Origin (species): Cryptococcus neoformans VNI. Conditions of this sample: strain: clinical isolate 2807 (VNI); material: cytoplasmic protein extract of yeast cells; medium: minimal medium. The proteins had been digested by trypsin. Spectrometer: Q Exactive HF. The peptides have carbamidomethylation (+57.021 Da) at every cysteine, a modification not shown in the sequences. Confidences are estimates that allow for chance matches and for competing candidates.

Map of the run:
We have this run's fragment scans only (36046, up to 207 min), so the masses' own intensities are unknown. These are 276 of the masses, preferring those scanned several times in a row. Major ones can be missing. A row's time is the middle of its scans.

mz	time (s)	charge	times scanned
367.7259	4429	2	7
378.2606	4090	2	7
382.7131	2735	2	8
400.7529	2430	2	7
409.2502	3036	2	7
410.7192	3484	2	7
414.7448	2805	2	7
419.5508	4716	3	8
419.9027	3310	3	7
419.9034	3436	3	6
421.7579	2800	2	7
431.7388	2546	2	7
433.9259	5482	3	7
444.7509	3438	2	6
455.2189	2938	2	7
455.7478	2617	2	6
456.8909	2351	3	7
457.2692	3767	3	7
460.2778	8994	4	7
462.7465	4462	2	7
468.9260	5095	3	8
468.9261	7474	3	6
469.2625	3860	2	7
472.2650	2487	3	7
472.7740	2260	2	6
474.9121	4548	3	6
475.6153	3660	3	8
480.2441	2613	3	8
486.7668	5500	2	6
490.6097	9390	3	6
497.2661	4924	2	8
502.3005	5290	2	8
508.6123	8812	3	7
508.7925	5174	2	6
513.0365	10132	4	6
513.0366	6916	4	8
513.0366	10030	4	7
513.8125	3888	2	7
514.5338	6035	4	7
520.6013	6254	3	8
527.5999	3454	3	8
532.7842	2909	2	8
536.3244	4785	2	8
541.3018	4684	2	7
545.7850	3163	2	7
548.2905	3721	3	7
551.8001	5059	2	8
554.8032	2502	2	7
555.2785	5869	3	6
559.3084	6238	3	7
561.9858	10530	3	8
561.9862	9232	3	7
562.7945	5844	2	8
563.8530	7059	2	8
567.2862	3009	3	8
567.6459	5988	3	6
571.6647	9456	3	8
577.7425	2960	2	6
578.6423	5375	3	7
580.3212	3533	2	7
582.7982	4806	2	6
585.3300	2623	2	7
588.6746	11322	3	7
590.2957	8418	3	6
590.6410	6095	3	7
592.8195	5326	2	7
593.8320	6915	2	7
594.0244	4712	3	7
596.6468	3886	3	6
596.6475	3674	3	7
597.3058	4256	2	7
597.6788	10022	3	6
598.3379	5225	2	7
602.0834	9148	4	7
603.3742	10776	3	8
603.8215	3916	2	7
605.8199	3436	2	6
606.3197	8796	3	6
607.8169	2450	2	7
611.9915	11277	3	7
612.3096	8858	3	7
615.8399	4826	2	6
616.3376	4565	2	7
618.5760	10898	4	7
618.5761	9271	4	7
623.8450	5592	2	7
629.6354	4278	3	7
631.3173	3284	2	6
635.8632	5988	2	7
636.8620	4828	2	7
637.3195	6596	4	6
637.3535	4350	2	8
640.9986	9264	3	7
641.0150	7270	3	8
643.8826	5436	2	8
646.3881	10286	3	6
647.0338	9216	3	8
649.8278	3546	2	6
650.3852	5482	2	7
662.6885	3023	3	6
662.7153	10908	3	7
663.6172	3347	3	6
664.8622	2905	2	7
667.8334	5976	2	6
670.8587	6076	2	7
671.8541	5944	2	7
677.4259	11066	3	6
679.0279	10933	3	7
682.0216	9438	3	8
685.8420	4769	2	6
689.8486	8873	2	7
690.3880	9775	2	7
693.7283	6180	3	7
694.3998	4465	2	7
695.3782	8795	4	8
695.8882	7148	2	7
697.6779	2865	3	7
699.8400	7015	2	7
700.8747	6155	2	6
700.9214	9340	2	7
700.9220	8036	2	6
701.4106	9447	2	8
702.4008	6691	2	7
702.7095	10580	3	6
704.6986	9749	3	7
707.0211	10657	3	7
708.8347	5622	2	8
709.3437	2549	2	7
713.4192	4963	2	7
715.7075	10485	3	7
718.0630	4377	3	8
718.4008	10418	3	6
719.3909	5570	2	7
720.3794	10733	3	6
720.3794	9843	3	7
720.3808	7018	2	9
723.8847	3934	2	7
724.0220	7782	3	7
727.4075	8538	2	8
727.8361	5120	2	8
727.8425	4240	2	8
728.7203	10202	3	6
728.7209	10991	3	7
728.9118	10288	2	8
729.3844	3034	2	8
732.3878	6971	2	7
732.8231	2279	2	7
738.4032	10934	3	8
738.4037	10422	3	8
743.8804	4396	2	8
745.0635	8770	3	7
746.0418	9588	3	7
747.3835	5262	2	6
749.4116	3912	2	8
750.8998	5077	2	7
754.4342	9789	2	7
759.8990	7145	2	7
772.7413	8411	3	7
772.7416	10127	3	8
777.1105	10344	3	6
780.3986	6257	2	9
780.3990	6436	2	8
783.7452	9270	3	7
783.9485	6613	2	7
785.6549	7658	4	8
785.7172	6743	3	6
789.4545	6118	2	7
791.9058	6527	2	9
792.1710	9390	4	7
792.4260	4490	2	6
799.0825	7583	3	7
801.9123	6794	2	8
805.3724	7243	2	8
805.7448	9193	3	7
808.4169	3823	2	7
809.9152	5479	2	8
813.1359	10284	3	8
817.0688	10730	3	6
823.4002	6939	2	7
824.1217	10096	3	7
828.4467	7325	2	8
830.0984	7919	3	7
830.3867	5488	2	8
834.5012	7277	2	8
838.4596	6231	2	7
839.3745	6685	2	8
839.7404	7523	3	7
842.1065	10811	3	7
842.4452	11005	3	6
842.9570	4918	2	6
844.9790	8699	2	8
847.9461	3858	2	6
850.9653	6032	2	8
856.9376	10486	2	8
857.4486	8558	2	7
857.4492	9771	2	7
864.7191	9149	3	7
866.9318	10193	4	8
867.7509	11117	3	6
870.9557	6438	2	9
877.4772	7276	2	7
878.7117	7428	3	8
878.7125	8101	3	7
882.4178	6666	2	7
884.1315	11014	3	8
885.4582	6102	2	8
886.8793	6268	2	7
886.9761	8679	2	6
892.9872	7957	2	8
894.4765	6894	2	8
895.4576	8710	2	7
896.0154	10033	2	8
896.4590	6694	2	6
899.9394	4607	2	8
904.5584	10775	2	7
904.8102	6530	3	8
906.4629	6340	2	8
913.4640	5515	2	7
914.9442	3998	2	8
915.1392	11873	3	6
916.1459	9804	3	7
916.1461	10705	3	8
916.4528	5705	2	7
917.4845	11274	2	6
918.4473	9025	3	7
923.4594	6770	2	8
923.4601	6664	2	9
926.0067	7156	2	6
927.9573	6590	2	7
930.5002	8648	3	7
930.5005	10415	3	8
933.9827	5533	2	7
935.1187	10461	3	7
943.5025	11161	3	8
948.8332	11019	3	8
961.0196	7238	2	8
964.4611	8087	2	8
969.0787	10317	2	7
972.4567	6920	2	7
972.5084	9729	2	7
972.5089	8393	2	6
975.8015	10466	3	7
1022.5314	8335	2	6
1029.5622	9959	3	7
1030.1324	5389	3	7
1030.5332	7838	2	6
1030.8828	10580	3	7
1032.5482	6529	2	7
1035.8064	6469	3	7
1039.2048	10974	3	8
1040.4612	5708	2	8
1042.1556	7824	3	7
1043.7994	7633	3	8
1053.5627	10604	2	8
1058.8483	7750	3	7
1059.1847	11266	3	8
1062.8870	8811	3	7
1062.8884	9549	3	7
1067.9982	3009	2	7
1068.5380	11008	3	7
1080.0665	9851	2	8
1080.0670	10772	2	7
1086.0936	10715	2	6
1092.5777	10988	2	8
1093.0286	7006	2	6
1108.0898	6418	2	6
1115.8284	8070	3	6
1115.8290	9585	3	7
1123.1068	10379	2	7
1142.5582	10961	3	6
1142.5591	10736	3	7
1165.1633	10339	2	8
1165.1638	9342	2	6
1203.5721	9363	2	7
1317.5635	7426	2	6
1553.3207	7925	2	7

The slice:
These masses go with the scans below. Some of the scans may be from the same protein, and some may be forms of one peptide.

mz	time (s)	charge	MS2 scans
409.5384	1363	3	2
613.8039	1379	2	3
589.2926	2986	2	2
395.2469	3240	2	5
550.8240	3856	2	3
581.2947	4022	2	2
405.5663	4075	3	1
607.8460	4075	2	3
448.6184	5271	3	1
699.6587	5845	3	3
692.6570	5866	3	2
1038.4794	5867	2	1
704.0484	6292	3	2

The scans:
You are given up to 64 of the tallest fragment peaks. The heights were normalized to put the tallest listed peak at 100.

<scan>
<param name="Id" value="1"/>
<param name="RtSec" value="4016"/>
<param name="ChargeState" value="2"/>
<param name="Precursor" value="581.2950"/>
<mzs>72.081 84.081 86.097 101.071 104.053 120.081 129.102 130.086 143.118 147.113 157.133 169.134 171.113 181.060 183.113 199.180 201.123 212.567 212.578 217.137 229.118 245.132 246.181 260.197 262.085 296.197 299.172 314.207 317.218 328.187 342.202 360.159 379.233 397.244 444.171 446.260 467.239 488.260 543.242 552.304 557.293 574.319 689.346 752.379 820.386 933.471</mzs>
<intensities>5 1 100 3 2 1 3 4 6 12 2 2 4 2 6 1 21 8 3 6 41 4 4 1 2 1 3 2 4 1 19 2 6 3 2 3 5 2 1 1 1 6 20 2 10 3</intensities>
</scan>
Call: LDLMDQEAVK
Estimated probability: 99%
Labelled peaks: {"immonium V": 72.081, "immonium K-NH3": 84.081, "immonium L/I": 86.097, "immonium Q": 101.071, "immonium M": 104.053, "y1-H2O": 129.102, "y1-NH3": 130.086, "internal AV-CO": 143.118, "y1": 147.113, "internal AV": 171.113, "a2": 201.123, "internal LM-CO": 217.137, "b2": 229.118, "internal LM": 245.132, "y2": 246.181, "a3": 314.207, "y3": 317.218, "b3": 342.202, "internal DLM": 360.159, "internal DQEA": 444.171, "y4": 446.260, "y8 2+": 467.239, "y5-NH3": 557.293, "y5": 574.319, "y6": 689.346, "y7": 820.386, "y8": 933.471}

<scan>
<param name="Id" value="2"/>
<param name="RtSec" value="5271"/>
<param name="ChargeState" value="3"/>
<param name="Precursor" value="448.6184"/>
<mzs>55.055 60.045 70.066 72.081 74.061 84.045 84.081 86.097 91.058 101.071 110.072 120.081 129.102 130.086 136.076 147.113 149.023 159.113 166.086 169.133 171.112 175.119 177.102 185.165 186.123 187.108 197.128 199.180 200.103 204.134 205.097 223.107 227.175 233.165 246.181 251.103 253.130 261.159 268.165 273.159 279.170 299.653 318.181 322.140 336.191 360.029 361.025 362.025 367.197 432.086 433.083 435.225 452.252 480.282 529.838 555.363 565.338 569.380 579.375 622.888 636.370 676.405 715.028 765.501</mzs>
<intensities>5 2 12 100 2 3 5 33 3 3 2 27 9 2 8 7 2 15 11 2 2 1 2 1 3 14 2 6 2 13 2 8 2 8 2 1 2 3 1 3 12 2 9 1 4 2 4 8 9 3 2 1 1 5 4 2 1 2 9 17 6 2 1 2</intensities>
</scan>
Call: VSVLRIPVLYGK
Estimated probability: 99%
Labelled peaks: {"immonium S": 60.045, "immonium P": 70.066, "immonium V": 72.081, "y1 2+": 74.061, "immonium K-NH3": 84.081, "immonium L/I": 86.097, "y1-H2O": 129.102, "y1-NH3": 130.086, "immonium Y": 136.076, "y1": 147.113, "a2": 159.113, "internal PV-CO": 169.133, "y2-H2O": 186.123, "b2": 187.108, "internal PV": 197.128, "y2": 204.134, "b3-H2O": 268.165, "y3": 367.197, "y4": 480.282, "y9 2+": 529.838, "b5": 555.363, "y10 2+": 579.375, "y11 2+": 622.888, "y6": 676.405, "b7": 765.501}

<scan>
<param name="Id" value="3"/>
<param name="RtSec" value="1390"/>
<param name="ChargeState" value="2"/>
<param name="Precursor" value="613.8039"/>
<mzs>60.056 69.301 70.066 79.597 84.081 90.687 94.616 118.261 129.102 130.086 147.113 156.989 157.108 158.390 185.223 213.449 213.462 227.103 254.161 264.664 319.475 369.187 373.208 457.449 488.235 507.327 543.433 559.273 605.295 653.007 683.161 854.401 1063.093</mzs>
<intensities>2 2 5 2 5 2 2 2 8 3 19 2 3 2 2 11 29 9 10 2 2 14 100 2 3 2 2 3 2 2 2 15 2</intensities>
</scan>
Call: RPDVAEADPEK
Estimated probability: 99%
Labelled peaks: {"immonium P": 70.066, "immonium K-NH3": 84.081, "y1-H2O": 129.102, "y1-NH3": 130.086, "y1": 147.113, "internal PE": 227.103, "b2": 254.161, "b3": 369.187, "y3": 373.208, "y4": 488.235, "y5": 559.273, "precursor-NH3 2+": 605.295, "b8": 854.401}

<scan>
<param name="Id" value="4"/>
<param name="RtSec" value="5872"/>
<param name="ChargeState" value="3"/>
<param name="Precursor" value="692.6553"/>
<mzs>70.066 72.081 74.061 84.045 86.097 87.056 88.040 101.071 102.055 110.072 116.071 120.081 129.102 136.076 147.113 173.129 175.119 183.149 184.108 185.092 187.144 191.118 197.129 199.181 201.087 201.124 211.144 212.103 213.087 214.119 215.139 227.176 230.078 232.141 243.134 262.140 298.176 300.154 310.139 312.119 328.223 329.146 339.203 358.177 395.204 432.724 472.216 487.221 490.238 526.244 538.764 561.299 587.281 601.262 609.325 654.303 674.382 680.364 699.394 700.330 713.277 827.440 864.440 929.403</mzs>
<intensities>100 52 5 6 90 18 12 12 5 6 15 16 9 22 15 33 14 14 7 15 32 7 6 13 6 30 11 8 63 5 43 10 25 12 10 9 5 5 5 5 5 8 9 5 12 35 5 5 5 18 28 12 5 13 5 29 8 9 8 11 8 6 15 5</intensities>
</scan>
Call: NPPYEVNDAPDPLQMYGR
Estimated probability: 99%
Labelled peaks: {"immonium P": 70.066, "immonium V": 72.081, "immonium E-H2O": 84.045, "immonium L/I": 86.097, "a1": 87.056, "immonium D": 88.040, "immonium Q": 101.071, "immonium E": 102.055, "immonium Y": 136.076, "y1": 175.119, "internal PL-CO": 183.149, "a2": 184.108, "internal PD-CO": 185.092, "internal PL": 211.144, "b2": 212.103, "internal PD": 213.087, "internal VN": 214.119, "internal ND": 230.078, "y2": 232.141, "internal PDP": 310.139, "internal VND": 329.146, "internal PLQ": 339.203, "internal PPY": 358.177, "y3": 395.204, "y7 2+": 432.724, "b4": 472.216, "internal PPYE": 487.221, "y8 2+": 490.238, "y4": 526.244, "y9 2+": 538.764, "b5": 601.262, "y5": 654.303, "b6": 700.330, "y7": 864.440, "b8": 929.403}

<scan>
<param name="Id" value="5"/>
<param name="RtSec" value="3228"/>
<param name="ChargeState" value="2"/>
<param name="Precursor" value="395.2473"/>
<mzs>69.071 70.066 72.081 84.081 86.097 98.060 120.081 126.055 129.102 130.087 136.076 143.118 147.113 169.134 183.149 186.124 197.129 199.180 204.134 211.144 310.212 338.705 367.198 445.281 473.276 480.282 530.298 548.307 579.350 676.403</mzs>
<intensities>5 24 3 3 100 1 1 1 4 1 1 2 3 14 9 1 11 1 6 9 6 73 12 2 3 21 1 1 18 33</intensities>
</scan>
Against scan 2, the neutral mass is about 554.35 Da lighter. The peaks in common include scan 2's y1, y2, y3, y4 and y6. Shifted by that mass: that scan's b7 to 211.144 (b2 here).
Call: IPVLYGK
Estimated probability: 99%
Labelled peaks: {"immonium P": 70.066, "immonium V": 72.081, "immonium K-NH3": 84.081, "immonium L/I": 86.097, "y1-H2O": 129.102, "y1-NH3": 130.087, "immonium Y": 136.076, "y1": 147.113, "internal PV-CO": 169.134, "a2": 183.149, "y2-H2O": 186.124, "internal PV": 197.129, "y2": 204.134, "b2": 211.144, "b3": 310.212, "y6 2+": 338.705, "y3": 367.198, "internal PVLY": 473.276, "y4": 480.282, "internal PVLYG": 530.298, "y5": 579.350, "y6": 676.403}

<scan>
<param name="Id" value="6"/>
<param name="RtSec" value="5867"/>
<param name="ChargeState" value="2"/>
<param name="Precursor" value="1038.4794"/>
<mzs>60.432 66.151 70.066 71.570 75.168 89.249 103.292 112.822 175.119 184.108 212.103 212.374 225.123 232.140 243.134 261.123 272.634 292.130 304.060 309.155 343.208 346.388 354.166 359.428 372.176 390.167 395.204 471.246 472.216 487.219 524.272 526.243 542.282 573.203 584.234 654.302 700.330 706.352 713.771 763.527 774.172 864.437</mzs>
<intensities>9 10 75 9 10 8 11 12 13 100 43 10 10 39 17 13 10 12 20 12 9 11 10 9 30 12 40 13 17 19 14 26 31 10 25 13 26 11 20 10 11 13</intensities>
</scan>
The same neutral mass as scan 4, in a different charge state and at about the same time. Recurring here: scan 4's b4, b6, y1, y2, y3, y4, y5 and y7.
Call: NPPYEVNDAPDPLQMYGR
Estimated probability: 99%
Labelled peaks: {"immonium P": 70.066, "y1": 175.119, "a2": 184.108, "b2": 212.103, "y2": 232.140, "internal PY": 261.123, "b3-NH3": 292.130, "b3": 309.155, "internal PYE": 390.167, "y3": 395.204, "b4": 472.216, "internal PPYE": 487.219, "y4": 526.243, "b5-NH3": 584.234, "y5": 654.302, "b6": 700.330, "y7": 864.437}

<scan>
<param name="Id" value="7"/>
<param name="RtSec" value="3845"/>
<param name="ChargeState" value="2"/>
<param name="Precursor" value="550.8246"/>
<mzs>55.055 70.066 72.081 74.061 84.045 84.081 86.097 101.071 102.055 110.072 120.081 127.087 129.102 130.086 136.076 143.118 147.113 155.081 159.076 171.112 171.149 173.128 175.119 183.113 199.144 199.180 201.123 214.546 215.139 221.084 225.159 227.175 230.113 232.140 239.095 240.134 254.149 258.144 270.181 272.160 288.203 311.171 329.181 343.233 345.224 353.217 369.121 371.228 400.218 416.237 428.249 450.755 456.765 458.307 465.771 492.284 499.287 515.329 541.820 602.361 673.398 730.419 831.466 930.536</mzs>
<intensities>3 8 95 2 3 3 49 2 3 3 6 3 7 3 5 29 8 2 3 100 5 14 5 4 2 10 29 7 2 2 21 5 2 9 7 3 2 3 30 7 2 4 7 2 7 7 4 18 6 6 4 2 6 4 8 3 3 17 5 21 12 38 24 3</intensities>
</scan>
Call: VAVTGASGLLGR
Estimated probability: 99%
Labelled peaks: {"immonium V": 72.081, "immonium T": 74.061, "immonium L/I": 86.097, "a2": 143.118, "internal TG": 159.076, "b2": 171.112, "internal VT-CO": 173.128, "y1": 175.119, "internal VT-H2O": 183.113, "internal LL-CO": 199.180, "internal VT": 201.123, "internal LL": 227.175, "internal TGA": 230.113, "y2": 232.140, "internal VTG-H2O": 240.134, "internal AVT-H2O": 254.149, "internal VTG": 258.144, "b3": 270.181, "internal AVT": 272.160, "internal AVTG": 329.181, "a4": 343.233, "y3": 345.224, "b4-H2O": 353.217, "b4": 371.228, "y9 2+": 416.237, "b5": 428.249, "y10-H2O 2+": 456.765, "y4": 458.307, "y10 2+": 465.771, "y11-H2O 2+": 492.284, "b6": 499.287, "y5": 515.329, "precursor-H2O 2+": 541.820, "y6": 602.361, "y7": 673.398, "y8": 730.419, "y9": 831.466, "y10": 930.536}

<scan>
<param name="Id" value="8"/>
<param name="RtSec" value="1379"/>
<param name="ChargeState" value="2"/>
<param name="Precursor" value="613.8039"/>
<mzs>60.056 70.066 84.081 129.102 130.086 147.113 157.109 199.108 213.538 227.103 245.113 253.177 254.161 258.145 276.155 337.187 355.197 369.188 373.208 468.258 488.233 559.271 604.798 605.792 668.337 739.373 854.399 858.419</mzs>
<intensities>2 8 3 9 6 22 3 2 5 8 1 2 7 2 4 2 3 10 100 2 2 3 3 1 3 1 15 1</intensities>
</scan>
Same precursor as scan 3 and at about the same time. Recurring here: that scan's b2, b3, b8, y1, y3, y4 and y5.
Call: RPDVAEADPEK
Estimated probability: 99%
Labelled peaks: {"immonium P": 70.066, "immonium K-NH3": 84.081, "y1-H2O": 129.102, "y1-NH3": 130.086, "y1": 147.113, "internal PE-CO": 199.108, "internal PE": 227.103, "b2": 254.161, "y2-H2O": 258.145, "y2": 276.155, "y3-H2O": 355.197, "b3": 369.188, "y3": 373.208, "b4": 468.258, "y4": 488.233, "y5": 559.271, "precursor-H2O 2+": 604.798, "b6": 668.337, "b7": 739.373, "b8": 854.399, "y8": 858.419}

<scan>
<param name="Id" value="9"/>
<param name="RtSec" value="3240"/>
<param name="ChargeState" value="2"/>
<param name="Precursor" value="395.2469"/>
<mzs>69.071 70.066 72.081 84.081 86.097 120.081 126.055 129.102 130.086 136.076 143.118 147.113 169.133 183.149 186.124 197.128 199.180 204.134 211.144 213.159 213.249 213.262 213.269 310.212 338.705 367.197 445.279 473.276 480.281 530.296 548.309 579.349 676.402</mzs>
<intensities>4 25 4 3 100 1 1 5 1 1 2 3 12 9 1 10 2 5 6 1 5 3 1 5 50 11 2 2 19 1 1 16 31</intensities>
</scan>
Same precursor as scan 5 and at about the same time. Shared peaks include that scan's b3, y1, y2, y3, y4, y5, y6 and y6 2+.
Call: IPVLYGK
Estimated probability: 99%
Labelled peaks: {"immonium P": 70.066, "immonium V": 72.081, "immonium K-NH3": 84.081, "immonium L/I": 86.097, "y1-H2O": 129.102, "y1-NH3": 130.086, "immonium Y": 136.076, "y1": 147.113, "internal PV-CO": 169.133, "a2": 183.149, "y2-H2O": 186.124, "internal PV": 197.128, "y2": 204.134, "b2": 211.144, "internal VL": 213.159, "b3": 310.212, "y6 2+": 338.705, "y3": 367.197, "internal PVLY": 473.276, "y4": 480.281, "internal PVLYG": 530.296, "y5": 579.349, "y6": 676.402}

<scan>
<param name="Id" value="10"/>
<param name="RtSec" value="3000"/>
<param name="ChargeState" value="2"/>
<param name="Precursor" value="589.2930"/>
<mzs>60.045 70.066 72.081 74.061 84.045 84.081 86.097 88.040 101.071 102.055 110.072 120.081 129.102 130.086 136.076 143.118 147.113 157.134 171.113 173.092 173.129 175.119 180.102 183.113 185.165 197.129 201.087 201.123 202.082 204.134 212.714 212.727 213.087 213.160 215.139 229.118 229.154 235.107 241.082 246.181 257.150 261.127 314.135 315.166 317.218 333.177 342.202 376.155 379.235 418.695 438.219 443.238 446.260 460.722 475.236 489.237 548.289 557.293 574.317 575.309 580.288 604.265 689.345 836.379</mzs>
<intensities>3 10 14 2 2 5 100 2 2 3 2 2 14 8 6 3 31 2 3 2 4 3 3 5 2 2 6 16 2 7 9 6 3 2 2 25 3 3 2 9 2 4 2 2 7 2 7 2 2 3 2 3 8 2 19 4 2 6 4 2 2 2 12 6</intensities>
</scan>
Compared with scan 1, the neutral mass is about 16.00 Da heavier. Shared peaks include that scan's b2, b3, y1, y2, y3, y4, y5 and y6. Moved by the same mass, divided by the ion's charge: that scan's y7 to 836.379, y8 2+ to 475.236.
Call: LDLM[+15.9949]DQEAVK
Estimated probability: 99%
Labelled peaks: {"immonium V": 72.081, "immonium E-H2O": 84.045, "immonium K-NH3": 84.081, "immonium L/I": 86.097, "immonium D": 88.040, "immonium Q": 101.071, "immonium E": 102.055, "y1-H2O": 129.102, "y1-NH3": 130.086, "internal AV-CO": 143.118, "y1": 147.113, "internal AV": 171.113, "internal EA-CO": 173.092, "internal EA": 201.087, "a2": 201.123, "b2": 229.118, "y2-NH3": 229.154, "y2": 246.181, "internal LM[+15.9949]": 261.127, "y3": 317.218, "b3": 342.202, "internal DLM[+15.9949]": 376.155, "y7 2+": 418.695, "y8-CH4SO 2+": 443.238, "y4": 446.260, "y8 2+": 475.236, "b4": 489.237, "y5-NH3": 557.293, "y5": 574.317, "precursor-H2O 2+": 580.288, "b5": 604.265, "y6": 689.345, "y7": 836.379}

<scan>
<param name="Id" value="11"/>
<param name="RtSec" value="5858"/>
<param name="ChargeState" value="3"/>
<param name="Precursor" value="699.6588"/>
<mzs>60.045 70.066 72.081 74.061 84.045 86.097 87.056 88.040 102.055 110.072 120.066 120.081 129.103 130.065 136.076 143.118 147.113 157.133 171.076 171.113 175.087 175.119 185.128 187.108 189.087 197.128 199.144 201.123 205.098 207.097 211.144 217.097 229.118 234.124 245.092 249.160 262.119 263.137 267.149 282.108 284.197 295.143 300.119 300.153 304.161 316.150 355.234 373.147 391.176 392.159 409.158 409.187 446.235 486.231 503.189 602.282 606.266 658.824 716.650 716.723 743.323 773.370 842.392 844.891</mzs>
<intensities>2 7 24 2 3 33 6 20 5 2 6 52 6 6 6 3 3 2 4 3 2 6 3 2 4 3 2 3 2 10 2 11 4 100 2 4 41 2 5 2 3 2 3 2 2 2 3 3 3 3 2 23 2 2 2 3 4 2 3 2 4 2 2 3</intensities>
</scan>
Call: NFFGSNNIDFVVHCAAER
Estimated probability: 99%
Labelled peaks: {"immonium S": 60.045, "immonium V": 72.081, "immonium E-H2O": 84.045, "immonium L/I": 86.097, "a1": 87.056, "immonium D": 88.040, "immonium E": 102.055, "immonium H": 110.072, "immonium F": 120.081, "y1": 175.119, "internal VV": 199.144, "internal ID-CO": 201.123, "internal FG": 205.098, "internal ID": 229.118, "a2": 234.124, "b2-NH3": 245.092, "b2": 262.119, "internal FF-CO": 267.149, "internal FF": 295.143, "y2": 304.161, "internal GSNN": 373.147, "b3-H2O": 391.176, "b3-NH3": 392.159, "b3": 409.187, "y4": 446.235, "y10 2+": 602.282, "y5": 606.266, "y11 2+": 658.824, "y6": 743.323, "y7": 842.392, "y15 2+": 844.891}

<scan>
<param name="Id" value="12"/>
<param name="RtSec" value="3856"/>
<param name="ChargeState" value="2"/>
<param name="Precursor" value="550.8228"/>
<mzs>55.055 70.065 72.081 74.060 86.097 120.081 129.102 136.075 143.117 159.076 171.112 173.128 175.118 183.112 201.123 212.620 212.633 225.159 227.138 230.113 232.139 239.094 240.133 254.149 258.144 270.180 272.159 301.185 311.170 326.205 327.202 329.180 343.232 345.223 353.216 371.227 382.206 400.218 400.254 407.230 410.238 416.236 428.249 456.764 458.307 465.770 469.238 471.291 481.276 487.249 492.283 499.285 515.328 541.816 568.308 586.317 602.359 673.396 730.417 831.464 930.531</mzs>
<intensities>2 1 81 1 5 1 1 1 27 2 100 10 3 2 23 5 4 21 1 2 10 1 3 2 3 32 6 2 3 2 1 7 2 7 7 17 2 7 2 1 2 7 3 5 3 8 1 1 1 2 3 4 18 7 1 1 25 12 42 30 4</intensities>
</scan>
Same precursor as scan 7 and at about the same time. Shared peaks include scan 7's y5, y6, y7, y8, y9, y9 2+, y10 and y10 2+.
Call: VAVTGASGLLGR
Estimated probability: 99%
Labelled peaks: {"immonium V": 72.081, "immonium T": 74.060, "immonium L/I": 86.097, "a2": 143.117, "internal TG": 159.076, "b2": 171.112, "internal VT-CO": 173.128, "y1": 175.118, "internal VT-H2O": 183.112, "internal VT": 201.123, "internal TGA": 230.113, "y2": 232.139, "internal VTG-H2O": 240.133, "internal AVT-H2O": 254.149, "internal VTG": 258.144, "b3": 270.180, "internal AVT": 272.159, "internal AVTG": 329.180, "a4": 343.232, "y3": 345.223, "b4-H2O": 353.216, "b4": 371.227, "a5": 400.254, "y9-H2O 2+": 407.230, "b5-H2O": 410.238, "y9 2+": 416.236, "b5": 428.249, "y10-H2O 2+": 456.764, "y4": 458.307, "y10 2+": 465.770, "a6": 471.291, "b6-H2O": 481.276, "y11-H2O 2+": 492.283, "b6": 499.285, "y5": 515.328, "precursor-H2O 2+": 541.816, "b7-H2O": 568.308, "b7": 586.317, "y6": 602.359, "y7": 673.396, "y8": 730.417, "y9": 831.464, "y10": 930.531}

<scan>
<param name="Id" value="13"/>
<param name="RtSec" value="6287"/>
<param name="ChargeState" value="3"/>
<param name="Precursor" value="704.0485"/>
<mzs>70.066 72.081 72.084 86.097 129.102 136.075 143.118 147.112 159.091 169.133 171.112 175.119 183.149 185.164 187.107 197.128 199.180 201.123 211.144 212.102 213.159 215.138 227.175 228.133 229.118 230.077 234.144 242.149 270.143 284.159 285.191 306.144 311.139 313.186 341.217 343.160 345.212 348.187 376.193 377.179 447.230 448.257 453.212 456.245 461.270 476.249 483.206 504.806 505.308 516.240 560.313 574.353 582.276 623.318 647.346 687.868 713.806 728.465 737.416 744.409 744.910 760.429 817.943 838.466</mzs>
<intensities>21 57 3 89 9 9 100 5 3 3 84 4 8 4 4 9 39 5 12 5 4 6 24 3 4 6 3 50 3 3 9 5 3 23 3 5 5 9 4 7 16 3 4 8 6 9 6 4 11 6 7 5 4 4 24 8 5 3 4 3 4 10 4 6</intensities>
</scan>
Call: AVAAYFISQGDKVISLANSR
Estimated probability: 99%
Labelled peaks: {"immonium V": 72.081, "immonium L/I": 86.097, "immonium Y": 136.075, "a2": 143.118, "b2": 171.112, "y1": 175.119, "internal VI-CO": 185.164, "internal IS": 201.123, "internal VI": 213.159, "b3": 242.149, "a4": 285.191, "internal AAY": 306.144, "internal YF": 311.139, "b4": 313.186, "y3": 376.193, "y4": 447.230, "a5": 448.257, "internal AAYF": 453.212, "b5": 476.249, "y5": 560.313, "b6": 623.318, "y6": 647.346, "y13 2+": 687.868, "y14 2+": 744.409, "y14 2+ isotope": 744.910, "y7": 760.429, "y15 2+": 817.943}

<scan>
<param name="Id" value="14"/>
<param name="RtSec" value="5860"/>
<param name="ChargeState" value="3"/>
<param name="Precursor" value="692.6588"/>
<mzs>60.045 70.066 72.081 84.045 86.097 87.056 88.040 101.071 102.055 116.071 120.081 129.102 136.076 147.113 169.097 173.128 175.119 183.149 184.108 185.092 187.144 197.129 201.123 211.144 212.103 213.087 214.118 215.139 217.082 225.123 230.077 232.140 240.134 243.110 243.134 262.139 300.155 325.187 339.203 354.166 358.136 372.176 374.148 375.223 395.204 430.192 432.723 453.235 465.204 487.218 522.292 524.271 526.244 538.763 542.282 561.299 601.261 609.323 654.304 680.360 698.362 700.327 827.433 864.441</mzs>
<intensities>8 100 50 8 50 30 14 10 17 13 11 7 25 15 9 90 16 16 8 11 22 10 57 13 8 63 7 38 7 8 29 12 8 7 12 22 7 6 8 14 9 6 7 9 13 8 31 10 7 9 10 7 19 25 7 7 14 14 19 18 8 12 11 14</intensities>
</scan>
Same neutral mass as scan 6, in a different charge state and at about the same time. The peaks in common include that scan's b2, b6, y1, y2, y3, y4, y5 and y7.
Call: NPPYEVNDAPDPLQMYGR
Estimated probability: 90%
Labelled peaks: {"immonium P": 70.066, "immonium V": 72.081, "immonium E-H2O": 84.045, "immonium L/I": 86.097, "a1": 87.056, "immonium D": 88.040, "immonium Q": 101.071, "immonium E": 102.055, "immonium Y": 136.076, "y1": 175.119, "a2": 184.108, "b2": 212.103, "y2": 232.140, "internal PLQ": 339.203, "y3": 395.204, "y7 2+": 432.723, "internal PPYE": 487.218, "y4": 526.244, "y9 2+": 538.763, "b5": 601.261, "y5": 654.304, "b6": 700.327, "y7": 864.441}

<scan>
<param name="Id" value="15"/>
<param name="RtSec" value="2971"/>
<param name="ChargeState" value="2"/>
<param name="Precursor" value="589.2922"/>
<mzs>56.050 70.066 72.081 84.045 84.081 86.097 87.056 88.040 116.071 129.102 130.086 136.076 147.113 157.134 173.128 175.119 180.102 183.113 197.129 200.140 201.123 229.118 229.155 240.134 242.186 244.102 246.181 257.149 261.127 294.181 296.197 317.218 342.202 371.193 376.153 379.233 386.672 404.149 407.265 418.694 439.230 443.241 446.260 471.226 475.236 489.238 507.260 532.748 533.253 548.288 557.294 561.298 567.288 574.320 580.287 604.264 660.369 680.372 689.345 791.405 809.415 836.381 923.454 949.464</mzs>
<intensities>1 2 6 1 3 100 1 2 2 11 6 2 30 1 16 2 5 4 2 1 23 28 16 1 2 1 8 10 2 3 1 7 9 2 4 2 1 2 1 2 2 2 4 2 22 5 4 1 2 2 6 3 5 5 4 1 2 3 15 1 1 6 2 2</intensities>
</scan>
Same precursor as scan 10 and at about the same time. The peaks in common include that scan's y2, y3, y4, y5, y6, y7, y7 2+ and y8 2+.
Call: LDLM[+15.9949]DQEAVK
Estimated probability: 99%
Labelled peaks: {"immonium V": 72.081, "immonium E-H2O": 84.045, "immonium K-NH3": 84.081, "immonium L/I": 86.097, "immonium D": 88.040, "y1-H2O": 129.102, "y1-NH3": 130.086, "y1": 147.113, "a2": 201.123, "b2": 229.118, "y2-NH3": 229.155, "y2": 246.181, "internal LM[+15.9949]": 261.127, "y3": 317.218, "b3": 342.202, "internal DLM[+15.9949]": 376.153, "y7 2+": 418.694, "y4": 446.260, "b4-H2O": 471.226, "y8 2+": 475.236, "b4": 489.238, "y9 2+": 532.748, "y5-NH3": 557.294, "y5": 574.320, "precursor-H2O 2+": 580.287, "b5": 604.264, "y6": 689.345, "y7": 836.381, "y8": 949.464}

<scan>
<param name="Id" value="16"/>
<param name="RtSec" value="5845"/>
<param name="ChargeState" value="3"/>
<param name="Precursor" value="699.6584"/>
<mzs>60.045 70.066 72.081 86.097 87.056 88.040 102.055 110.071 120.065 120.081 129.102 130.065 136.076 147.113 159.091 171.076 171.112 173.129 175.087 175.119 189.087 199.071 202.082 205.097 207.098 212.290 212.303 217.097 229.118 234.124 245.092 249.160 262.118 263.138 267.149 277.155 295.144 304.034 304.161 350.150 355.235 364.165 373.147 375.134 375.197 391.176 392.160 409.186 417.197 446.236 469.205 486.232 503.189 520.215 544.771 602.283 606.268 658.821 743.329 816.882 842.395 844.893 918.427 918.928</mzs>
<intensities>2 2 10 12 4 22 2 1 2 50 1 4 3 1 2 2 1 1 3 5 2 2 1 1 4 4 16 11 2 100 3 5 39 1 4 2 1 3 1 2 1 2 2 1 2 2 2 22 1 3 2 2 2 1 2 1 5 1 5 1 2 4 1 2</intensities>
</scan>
The same precursor as scan 11 and at about the same time. The peaks in common include that scan's y2, y4, y5, y6, y7, y10 2+, y11 2+ and y15 2+.
Call: NFFGSNNIDFVVHCAAER
Estimated probability: 99%
Labelled peaks: {"immonium S": 60.045, "immonium V": 72.081, "immonium L/I": 86.097, "a1": 87.056, "immonium D": 88.040, "immonium E": 102.055, "immonium H": 110.071, "immonium F": 120.081, "y1": 175.119, "internal SN": 202.082, "internal FG": 205.097, "internal ID": 229.118, "a2": 234.124, "b2-NH3": 245.092, "b2": 262.118, "internal FF-CO": 267.149, "internal FF": 295.144, "y2": 304.161, "internal GSNN": 373.147, "y3": 375.197, "b3-H2O": 391.176, "b3-NH3": 392.160, "b3": 409.186, "y4": 446.236, "y9 2+": 544.771, "y10 2+": 602.283, "y5": 606.268, "y11 2+": 658.821, "y6": 743.329, "y7": 842.395, "y15 2+": 844.893, "y16 2+": 918.427, "y16 2+ isotope": 918.928}

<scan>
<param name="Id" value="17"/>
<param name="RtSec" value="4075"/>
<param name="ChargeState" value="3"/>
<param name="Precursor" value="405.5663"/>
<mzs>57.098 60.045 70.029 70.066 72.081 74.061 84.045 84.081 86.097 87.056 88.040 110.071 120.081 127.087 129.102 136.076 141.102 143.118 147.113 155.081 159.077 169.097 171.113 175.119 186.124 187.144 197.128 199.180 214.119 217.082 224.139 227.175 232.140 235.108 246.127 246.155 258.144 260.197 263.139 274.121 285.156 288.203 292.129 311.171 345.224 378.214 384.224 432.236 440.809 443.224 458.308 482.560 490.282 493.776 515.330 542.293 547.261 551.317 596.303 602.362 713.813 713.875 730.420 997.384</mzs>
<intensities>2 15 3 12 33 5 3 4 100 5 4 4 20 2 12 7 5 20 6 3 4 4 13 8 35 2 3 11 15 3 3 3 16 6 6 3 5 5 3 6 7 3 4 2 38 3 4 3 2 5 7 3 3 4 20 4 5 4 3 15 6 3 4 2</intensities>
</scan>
Against scan 7, the neutral mass is about 114.04 Da heavier. The peaks in common include that scan's y1, y2, y3, y4, y5, y6 and y8. Shifted by that mass: that scan's b2 to 285.156 (b3 here), b3 to 384.224 (b4 here), b5 to 542.293 (b6 here).
Call: NVAVTGASGLLGR
Estimated probability: 99%
Labelled peaks: {"immonium S": 60.045, "immonium V": 72.081, "immonium T": 74.061, "immonium L/I": 86.097, "a1": 87.056, "internal VA-CO": 143.118, "internal TG": 159.077, "internal VA": 171.113, "y1": 175.119, "a2": 186.124, "internal LL-CO": 199.180, "b2": 214.119, "internal LL": 227.175, "y2": 232.140, "internal VTG": 258.144, "b3": 285.156, "y3": 345.224, "b4": 384.224, "y4": 458.308, "y5": 515.330, "b6": 542.293, "b7-NH3": 596.303, "y6": 602.362, "y8": 730.420}

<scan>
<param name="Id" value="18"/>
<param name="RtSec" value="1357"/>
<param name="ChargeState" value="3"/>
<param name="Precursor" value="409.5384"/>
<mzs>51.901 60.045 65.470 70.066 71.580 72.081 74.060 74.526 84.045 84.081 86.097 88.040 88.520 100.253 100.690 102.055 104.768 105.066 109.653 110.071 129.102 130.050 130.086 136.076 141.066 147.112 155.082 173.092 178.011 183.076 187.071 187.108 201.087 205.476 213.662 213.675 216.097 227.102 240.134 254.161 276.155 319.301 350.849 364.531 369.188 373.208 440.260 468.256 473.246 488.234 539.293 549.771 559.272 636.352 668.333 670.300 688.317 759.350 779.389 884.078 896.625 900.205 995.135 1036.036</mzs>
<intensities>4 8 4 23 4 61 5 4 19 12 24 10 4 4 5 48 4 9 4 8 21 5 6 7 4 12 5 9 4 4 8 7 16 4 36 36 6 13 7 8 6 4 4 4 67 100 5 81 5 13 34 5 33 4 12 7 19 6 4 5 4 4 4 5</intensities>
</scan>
The same neutral mass as scan 3, at another charge. Recurring here: scan 3's b2, b3, y1, y3, y4 and y5.
Call: RPDVAEADPEK
Estimated probability: 99%
Labelled peaks: {"immonium P": 70.066, "immonium V": 72.081, "y1 2+": 74.060, "immonium E-H2O": 84.045, "immonium K-NH3": 84.081, "immonium D": 88.040, "immonium E": 102.055, "y1-H2O": 129.102, "y1-NH3": 130.086, "y1": 147.112, "internal AE-CO": 173.092, "internal AE-H2O": 183.076, "internal AD": 187.071, "y3 2+": 187.108, "internal AE": 201.087, "internal PE": 227.102, "b2": 254.161, "y2": 276.155, "b3": 369.188, "y3": 373.208, "a4": 440.260, "b4": 468.256, "y4": 488.234, "b5": 539.293, "y5": 559.272, "b6": 668.333, "y6-H2O": 670.300, "y6": 688.317, "y7": 759.350}

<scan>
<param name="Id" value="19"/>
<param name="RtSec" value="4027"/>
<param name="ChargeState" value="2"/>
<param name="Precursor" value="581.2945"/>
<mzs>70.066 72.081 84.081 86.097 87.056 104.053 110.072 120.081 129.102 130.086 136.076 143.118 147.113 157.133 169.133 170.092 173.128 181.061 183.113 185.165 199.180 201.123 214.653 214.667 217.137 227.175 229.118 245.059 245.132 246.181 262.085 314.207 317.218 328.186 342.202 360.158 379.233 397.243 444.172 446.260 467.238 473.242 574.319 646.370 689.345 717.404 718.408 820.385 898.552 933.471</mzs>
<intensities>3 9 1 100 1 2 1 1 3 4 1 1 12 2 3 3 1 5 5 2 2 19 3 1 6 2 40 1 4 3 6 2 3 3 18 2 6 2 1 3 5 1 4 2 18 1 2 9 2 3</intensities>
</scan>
Same precursor as scan 1 and at about the same time. Recurring here: that scan's y2, y3, y4, y5, y6, y7, y8 and y8 2+.
Call: LDLMDQEAVK
Estimated probability: 99%
Labelled peaks: {"immonium V": 72.081, "immonium K-NH3": 84.081, "immonium L/I": 86.097, "immonium M": 104.053, "y1-H2O": 129.102, "y1-NH3": 130.086, "y1": 147.113, "a2": 201.123, "internal LM-CO": 217.137, "b2": 229.118, "internal LM": 245.132, "y2": 246.181, "a3": 314.207, "y3": 317.218, "b3": 342.202, "internal DLM": 360.158, "internal DQEA": 444.172, "y4": 446.260, "y8 2+": 467.238, "b4": 473.242, "y5": 574.319, "y6": 689.345, "y7": 820.385, "y8": 933.471}

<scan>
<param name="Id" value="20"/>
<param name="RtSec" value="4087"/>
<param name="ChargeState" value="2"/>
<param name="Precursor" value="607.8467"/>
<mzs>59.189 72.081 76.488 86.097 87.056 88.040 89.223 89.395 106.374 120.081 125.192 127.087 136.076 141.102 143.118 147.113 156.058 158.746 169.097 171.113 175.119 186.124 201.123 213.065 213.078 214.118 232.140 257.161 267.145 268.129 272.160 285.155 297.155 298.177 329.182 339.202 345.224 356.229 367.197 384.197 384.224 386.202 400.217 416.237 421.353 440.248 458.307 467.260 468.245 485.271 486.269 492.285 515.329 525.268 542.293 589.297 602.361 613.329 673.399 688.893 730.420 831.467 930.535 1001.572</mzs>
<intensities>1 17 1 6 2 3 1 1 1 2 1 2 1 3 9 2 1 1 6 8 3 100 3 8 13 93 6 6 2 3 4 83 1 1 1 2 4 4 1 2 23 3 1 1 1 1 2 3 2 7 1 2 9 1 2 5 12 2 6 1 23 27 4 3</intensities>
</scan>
The same neutral mass as scan 17, at another charge and at about the same time. Shared peaks include that scan's b6, y1, y2, y3, y4, y5, y6 and y8.
Call: NVAVTGASGLLGR
Estimated probability: 99%
Labelled peaks: {"immonium V": 72.081, "immonium L/I": 86.097, "a1": 87.056, "internal VA-CO": 143.118, "internal VA": 171.113, "y1": 175.119, "a2": 186.124, "internal VT": 201.123, "b2": 214.118, "y2": 232.140, "a3": 257.161, "b3-H2O": 267.145, "b3-NH3": 268.129, "internal AVT": 272.160, "b3": 285.155, "internal AVTG": 329.182, "y3": 345.224, "a4": 356.229, "b4-NH3": 367.197, "b4": 384.224, "y9 2+": 416.237, "y4": 458.307, "b5-H2O": 467.260, "b5-NH3": 468.245, "b5": 485.271, "y11-H2O 2+": 492.285, "y5": 515.329, "b6-NH3": 525.268, "b6": 542.293, "y6": 602.361, "b7": 613.329, "y7": 673.399, "y8": 730.420, "y9": 831.467, "y10": 930.535, "y11": 1001.572}

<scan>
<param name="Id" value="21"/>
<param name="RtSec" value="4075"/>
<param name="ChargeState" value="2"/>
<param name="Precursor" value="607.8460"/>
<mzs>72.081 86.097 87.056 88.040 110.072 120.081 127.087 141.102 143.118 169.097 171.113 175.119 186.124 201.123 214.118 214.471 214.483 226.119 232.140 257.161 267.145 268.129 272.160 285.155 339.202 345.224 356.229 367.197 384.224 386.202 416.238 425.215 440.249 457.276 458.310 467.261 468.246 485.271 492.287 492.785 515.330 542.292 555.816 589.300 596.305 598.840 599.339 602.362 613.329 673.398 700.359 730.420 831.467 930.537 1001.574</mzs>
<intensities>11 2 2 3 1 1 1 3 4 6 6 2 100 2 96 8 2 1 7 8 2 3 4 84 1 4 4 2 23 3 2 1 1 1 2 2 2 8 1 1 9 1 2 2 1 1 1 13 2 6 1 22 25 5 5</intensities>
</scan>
The same neutral mass as scan 17, in a different charge state and at about the same time. Shared peaks include scan 17's b6, y1, y2, y3, y4, y5, y6 and y8.
Call: NVAVTGASGLLGR
Estimated probability: 99%
Labelled peaks: {"immonium V": 72.081, "immonium L/I": 86.097, "a1": 87.056, "internal VA-CO": 143.118, "internal VA": 171.113, "y1": 175.119, "a2": 186.124, "internal VT": 201.123, "b2": 214.118, "y2": 232.140, "a3": 257.161, "b3-H2O": 267.145, "b3-NH3": 268.129, "internal AVT": 272.160, "b3": 285.155, "y3": 345.224, "a4": 356.229, "b4-NH3": 367.197, "b4": 384.224, "y9 2+": 416.238, "a5": 457.276, "y4": 458.310, "b5-H2O": 467.261, "b5-NH3": 468.246, "b5": 485.271, "y11-H2O 2+": 492.287, "y11-H2O 2+ isotope": 492.785, "y5": 515.330, "b6": 542.292, "b7-NH3": 596.305, "precursor-H2O 2+": 598.840, "precursor-H2O 2+ isotope": 599.339, "y6": 602.362, "b7": 613.329, "y7": 673.398, "b8": 700.359, "y8": 730.420, "y9": 831.467, "y10": 930.537, "y11": 1001.574}

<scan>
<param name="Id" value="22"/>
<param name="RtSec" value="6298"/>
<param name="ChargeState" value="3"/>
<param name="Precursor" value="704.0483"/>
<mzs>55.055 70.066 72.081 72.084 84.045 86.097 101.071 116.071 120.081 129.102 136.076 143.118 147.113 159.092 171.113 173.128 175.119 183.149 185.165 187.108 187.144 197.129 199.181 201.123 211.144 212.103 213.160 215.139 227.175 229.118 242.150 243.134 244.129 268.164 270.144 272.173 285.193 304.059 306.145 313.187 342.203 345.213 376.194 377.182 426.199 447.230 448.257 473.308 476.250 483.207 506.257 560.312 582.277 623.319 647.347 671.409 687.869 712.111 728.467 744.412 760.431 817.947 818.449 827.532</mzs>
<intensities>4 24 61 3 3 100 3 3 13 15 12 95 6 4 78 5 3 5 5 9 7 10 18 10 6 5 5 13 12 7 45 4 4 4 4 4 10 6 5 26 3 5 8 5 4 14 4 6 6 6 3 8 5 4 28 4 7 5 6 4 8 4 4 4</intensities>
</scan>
Same precursor as scan 13 and at about the same time. Recurring here: scan 13's y3, y4, y5, y6, y7, y13 2+, y14 2+ and y15 2+.
Call: AVAAYFISQGDKVISLANSR
Estimated probability: 99%
Labelled peaks: {"immonium V": 72.081, "immonium Q-NH3": 84.045, "immonium L/I": 86.097, "immonium Q": 101.071, "immonium F": 120.081, "immonium Y": 136.076, "a2": 143.118, "b2": 171.113, "internal IS-CO": 173.128, "y1": 175.119, "internal VI-CO": 185.165, "internal IS": 201.123, "internal VI": 213.160, "b3": 242.150, "internal DK": 244.129, "a4": 285.193, "internal AAY": 306.145, "b4": 313.187, "y3": 376.194, "y4": 447.230, "a5": 448.257, "b5": 476.250, "y5": 560.312, "b6": 623.319, "y6": 647.347, "y13 2+": 687.869, "y14 2+": 744.412, "y7": 760.431, "y15 2+": 817.947, "y15 2+ isotope": 818.449}

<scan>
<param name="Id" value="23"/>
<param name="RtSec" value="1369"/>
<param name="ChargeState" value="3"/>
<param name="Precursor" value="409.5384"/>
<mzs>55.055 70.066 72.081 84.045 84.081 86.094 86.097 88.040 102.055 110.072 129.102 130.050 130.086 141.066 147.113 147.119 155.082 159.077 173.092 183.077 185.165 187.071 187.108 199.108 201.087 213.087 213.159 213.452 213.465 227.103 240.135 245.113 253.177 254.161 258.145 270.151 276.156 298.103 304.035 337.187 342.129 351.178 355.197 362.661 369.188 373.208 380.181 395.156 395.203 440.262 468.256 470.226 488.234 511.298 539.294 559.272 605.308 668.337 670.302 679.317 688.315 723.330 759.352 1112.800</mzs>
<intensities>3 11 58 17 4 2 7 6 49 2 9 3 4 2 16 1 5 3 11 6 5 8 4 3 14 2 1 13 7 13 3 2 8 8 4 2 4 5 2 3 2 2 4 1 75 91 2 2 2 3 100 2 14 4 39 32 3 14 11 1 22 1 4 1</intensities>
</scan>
Same precursor as scan 18 and at about the same time. The peaks in common include scan 18's y1, y2, y3, y3 2+, y4, y5, y6 and y7.
Call: RPDVAEADPEK
Estimated probability: 99%
Labelled peaks: {"immonium P": 70.066, "immonium V": 72.081, "immonium E-H2O": 84.045, "immonium K-NH3": 84.081, "immonium D": 88.040, "immonium E": 102.055, "y1-H2O": 129.102, "y1-NH3": 130.086, "y1": 147.113, "internal AD-CO": 159.077, "internal AE-CO": 173.092, "internal AE-H2O": 183.077, "internal AD": 187.071, "y3 2+": 187.108, "internal PE-CO": 199.108, "internal AE": 201.087, "internal PD": 213.087, "internal PE": 227.103, "b2": 254.161, "y2-H2O": 258.145, "b5 2+": 270.151, "y2": 276.156, "internal DPE": 342.129, "b3-H2O": 351.178, "y3-H2O": 355.197, "b3": 369.188, "y3": 373.208, "y7 2+": 380.181, "a4": 440.262, "b4": 468.256, "y4-H2O": 470.226, "y4": 488.234, "a5": 511.298, "b5": 539.294, "y5": 559.272, "b6": 668.337, "y6-H2O": 670.302, "y6": 688.315, "y7": 759.352}

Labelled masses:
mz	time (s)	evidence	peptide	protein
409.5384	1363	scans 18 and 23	RPDVAEADPEK	dTDP-4-dehydrorhamnose reductase (J9VII7)
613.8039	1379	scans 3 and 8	RPDVAEADPEK	dTDP-4-dehydrorhamnose reductase (J9VII7)
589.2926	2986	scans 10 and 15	LDLM[+15.9949]DQEAVK	dTDP-4-dehydrorhamnose reductase (J9VII7)
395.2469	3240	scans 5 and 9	IPVLYGK	dTDP-4-dehydrorhamnose reductase (J9VII7)
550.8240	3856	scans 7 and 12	VAVTGASGLLGR	dTDP-4-dehydrorhamnose reductase (J9VII7)
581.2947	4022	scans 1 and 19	LDLMDQEAVK	dTDP-4-dehydrorhamnose reductase (J9VII7)
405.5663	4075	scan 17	NVAVTGASGLLGR	dTDP-4-dehydrorhamnose reductase (J9VII7)
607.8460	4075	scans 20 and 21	NVAVTGASGLLGR	dTDP-4-dehydrorhamnose reductase (J9VII7)
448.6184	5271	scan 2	VSVLRIPVLYGK	dTDP-4-dehydrorhamnose reductase (J9VII7)
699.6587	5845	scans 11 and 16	NFFGSNNIDFVVHCAAER	dTDP-4-dehydrorhamnose reductase (J9VII7)
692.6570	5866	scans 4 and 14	NPPYEVNDAPDPLQMYGR	dTDP-4-dehydrorhamnose reductase (J9VII7)
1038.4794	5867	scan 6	NPPYEVNDAPDPLQMYGR	dTDP-4-dehydrorhamnose reductase (J9VII7)
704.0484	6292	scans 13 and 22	AVAAYFISQGDKVISLANSR	dTDP-4-dehydrorhamnose reductase (J9VII7)

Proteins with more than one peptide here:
- Scans 1, 2, 3, 4, 5, 6, 7, 8, 9, 10, 11, 12, 13, 14, 15, 16, 17, 18, 19, 20, 21, 22 and 23: 9 peptides of dTDP-4-dehydrorhamnose reductase (CNAG_03725, J9VII7). These scans cover residues 5-37, 47-85, 121-138 and 157-168 of its 303 residues.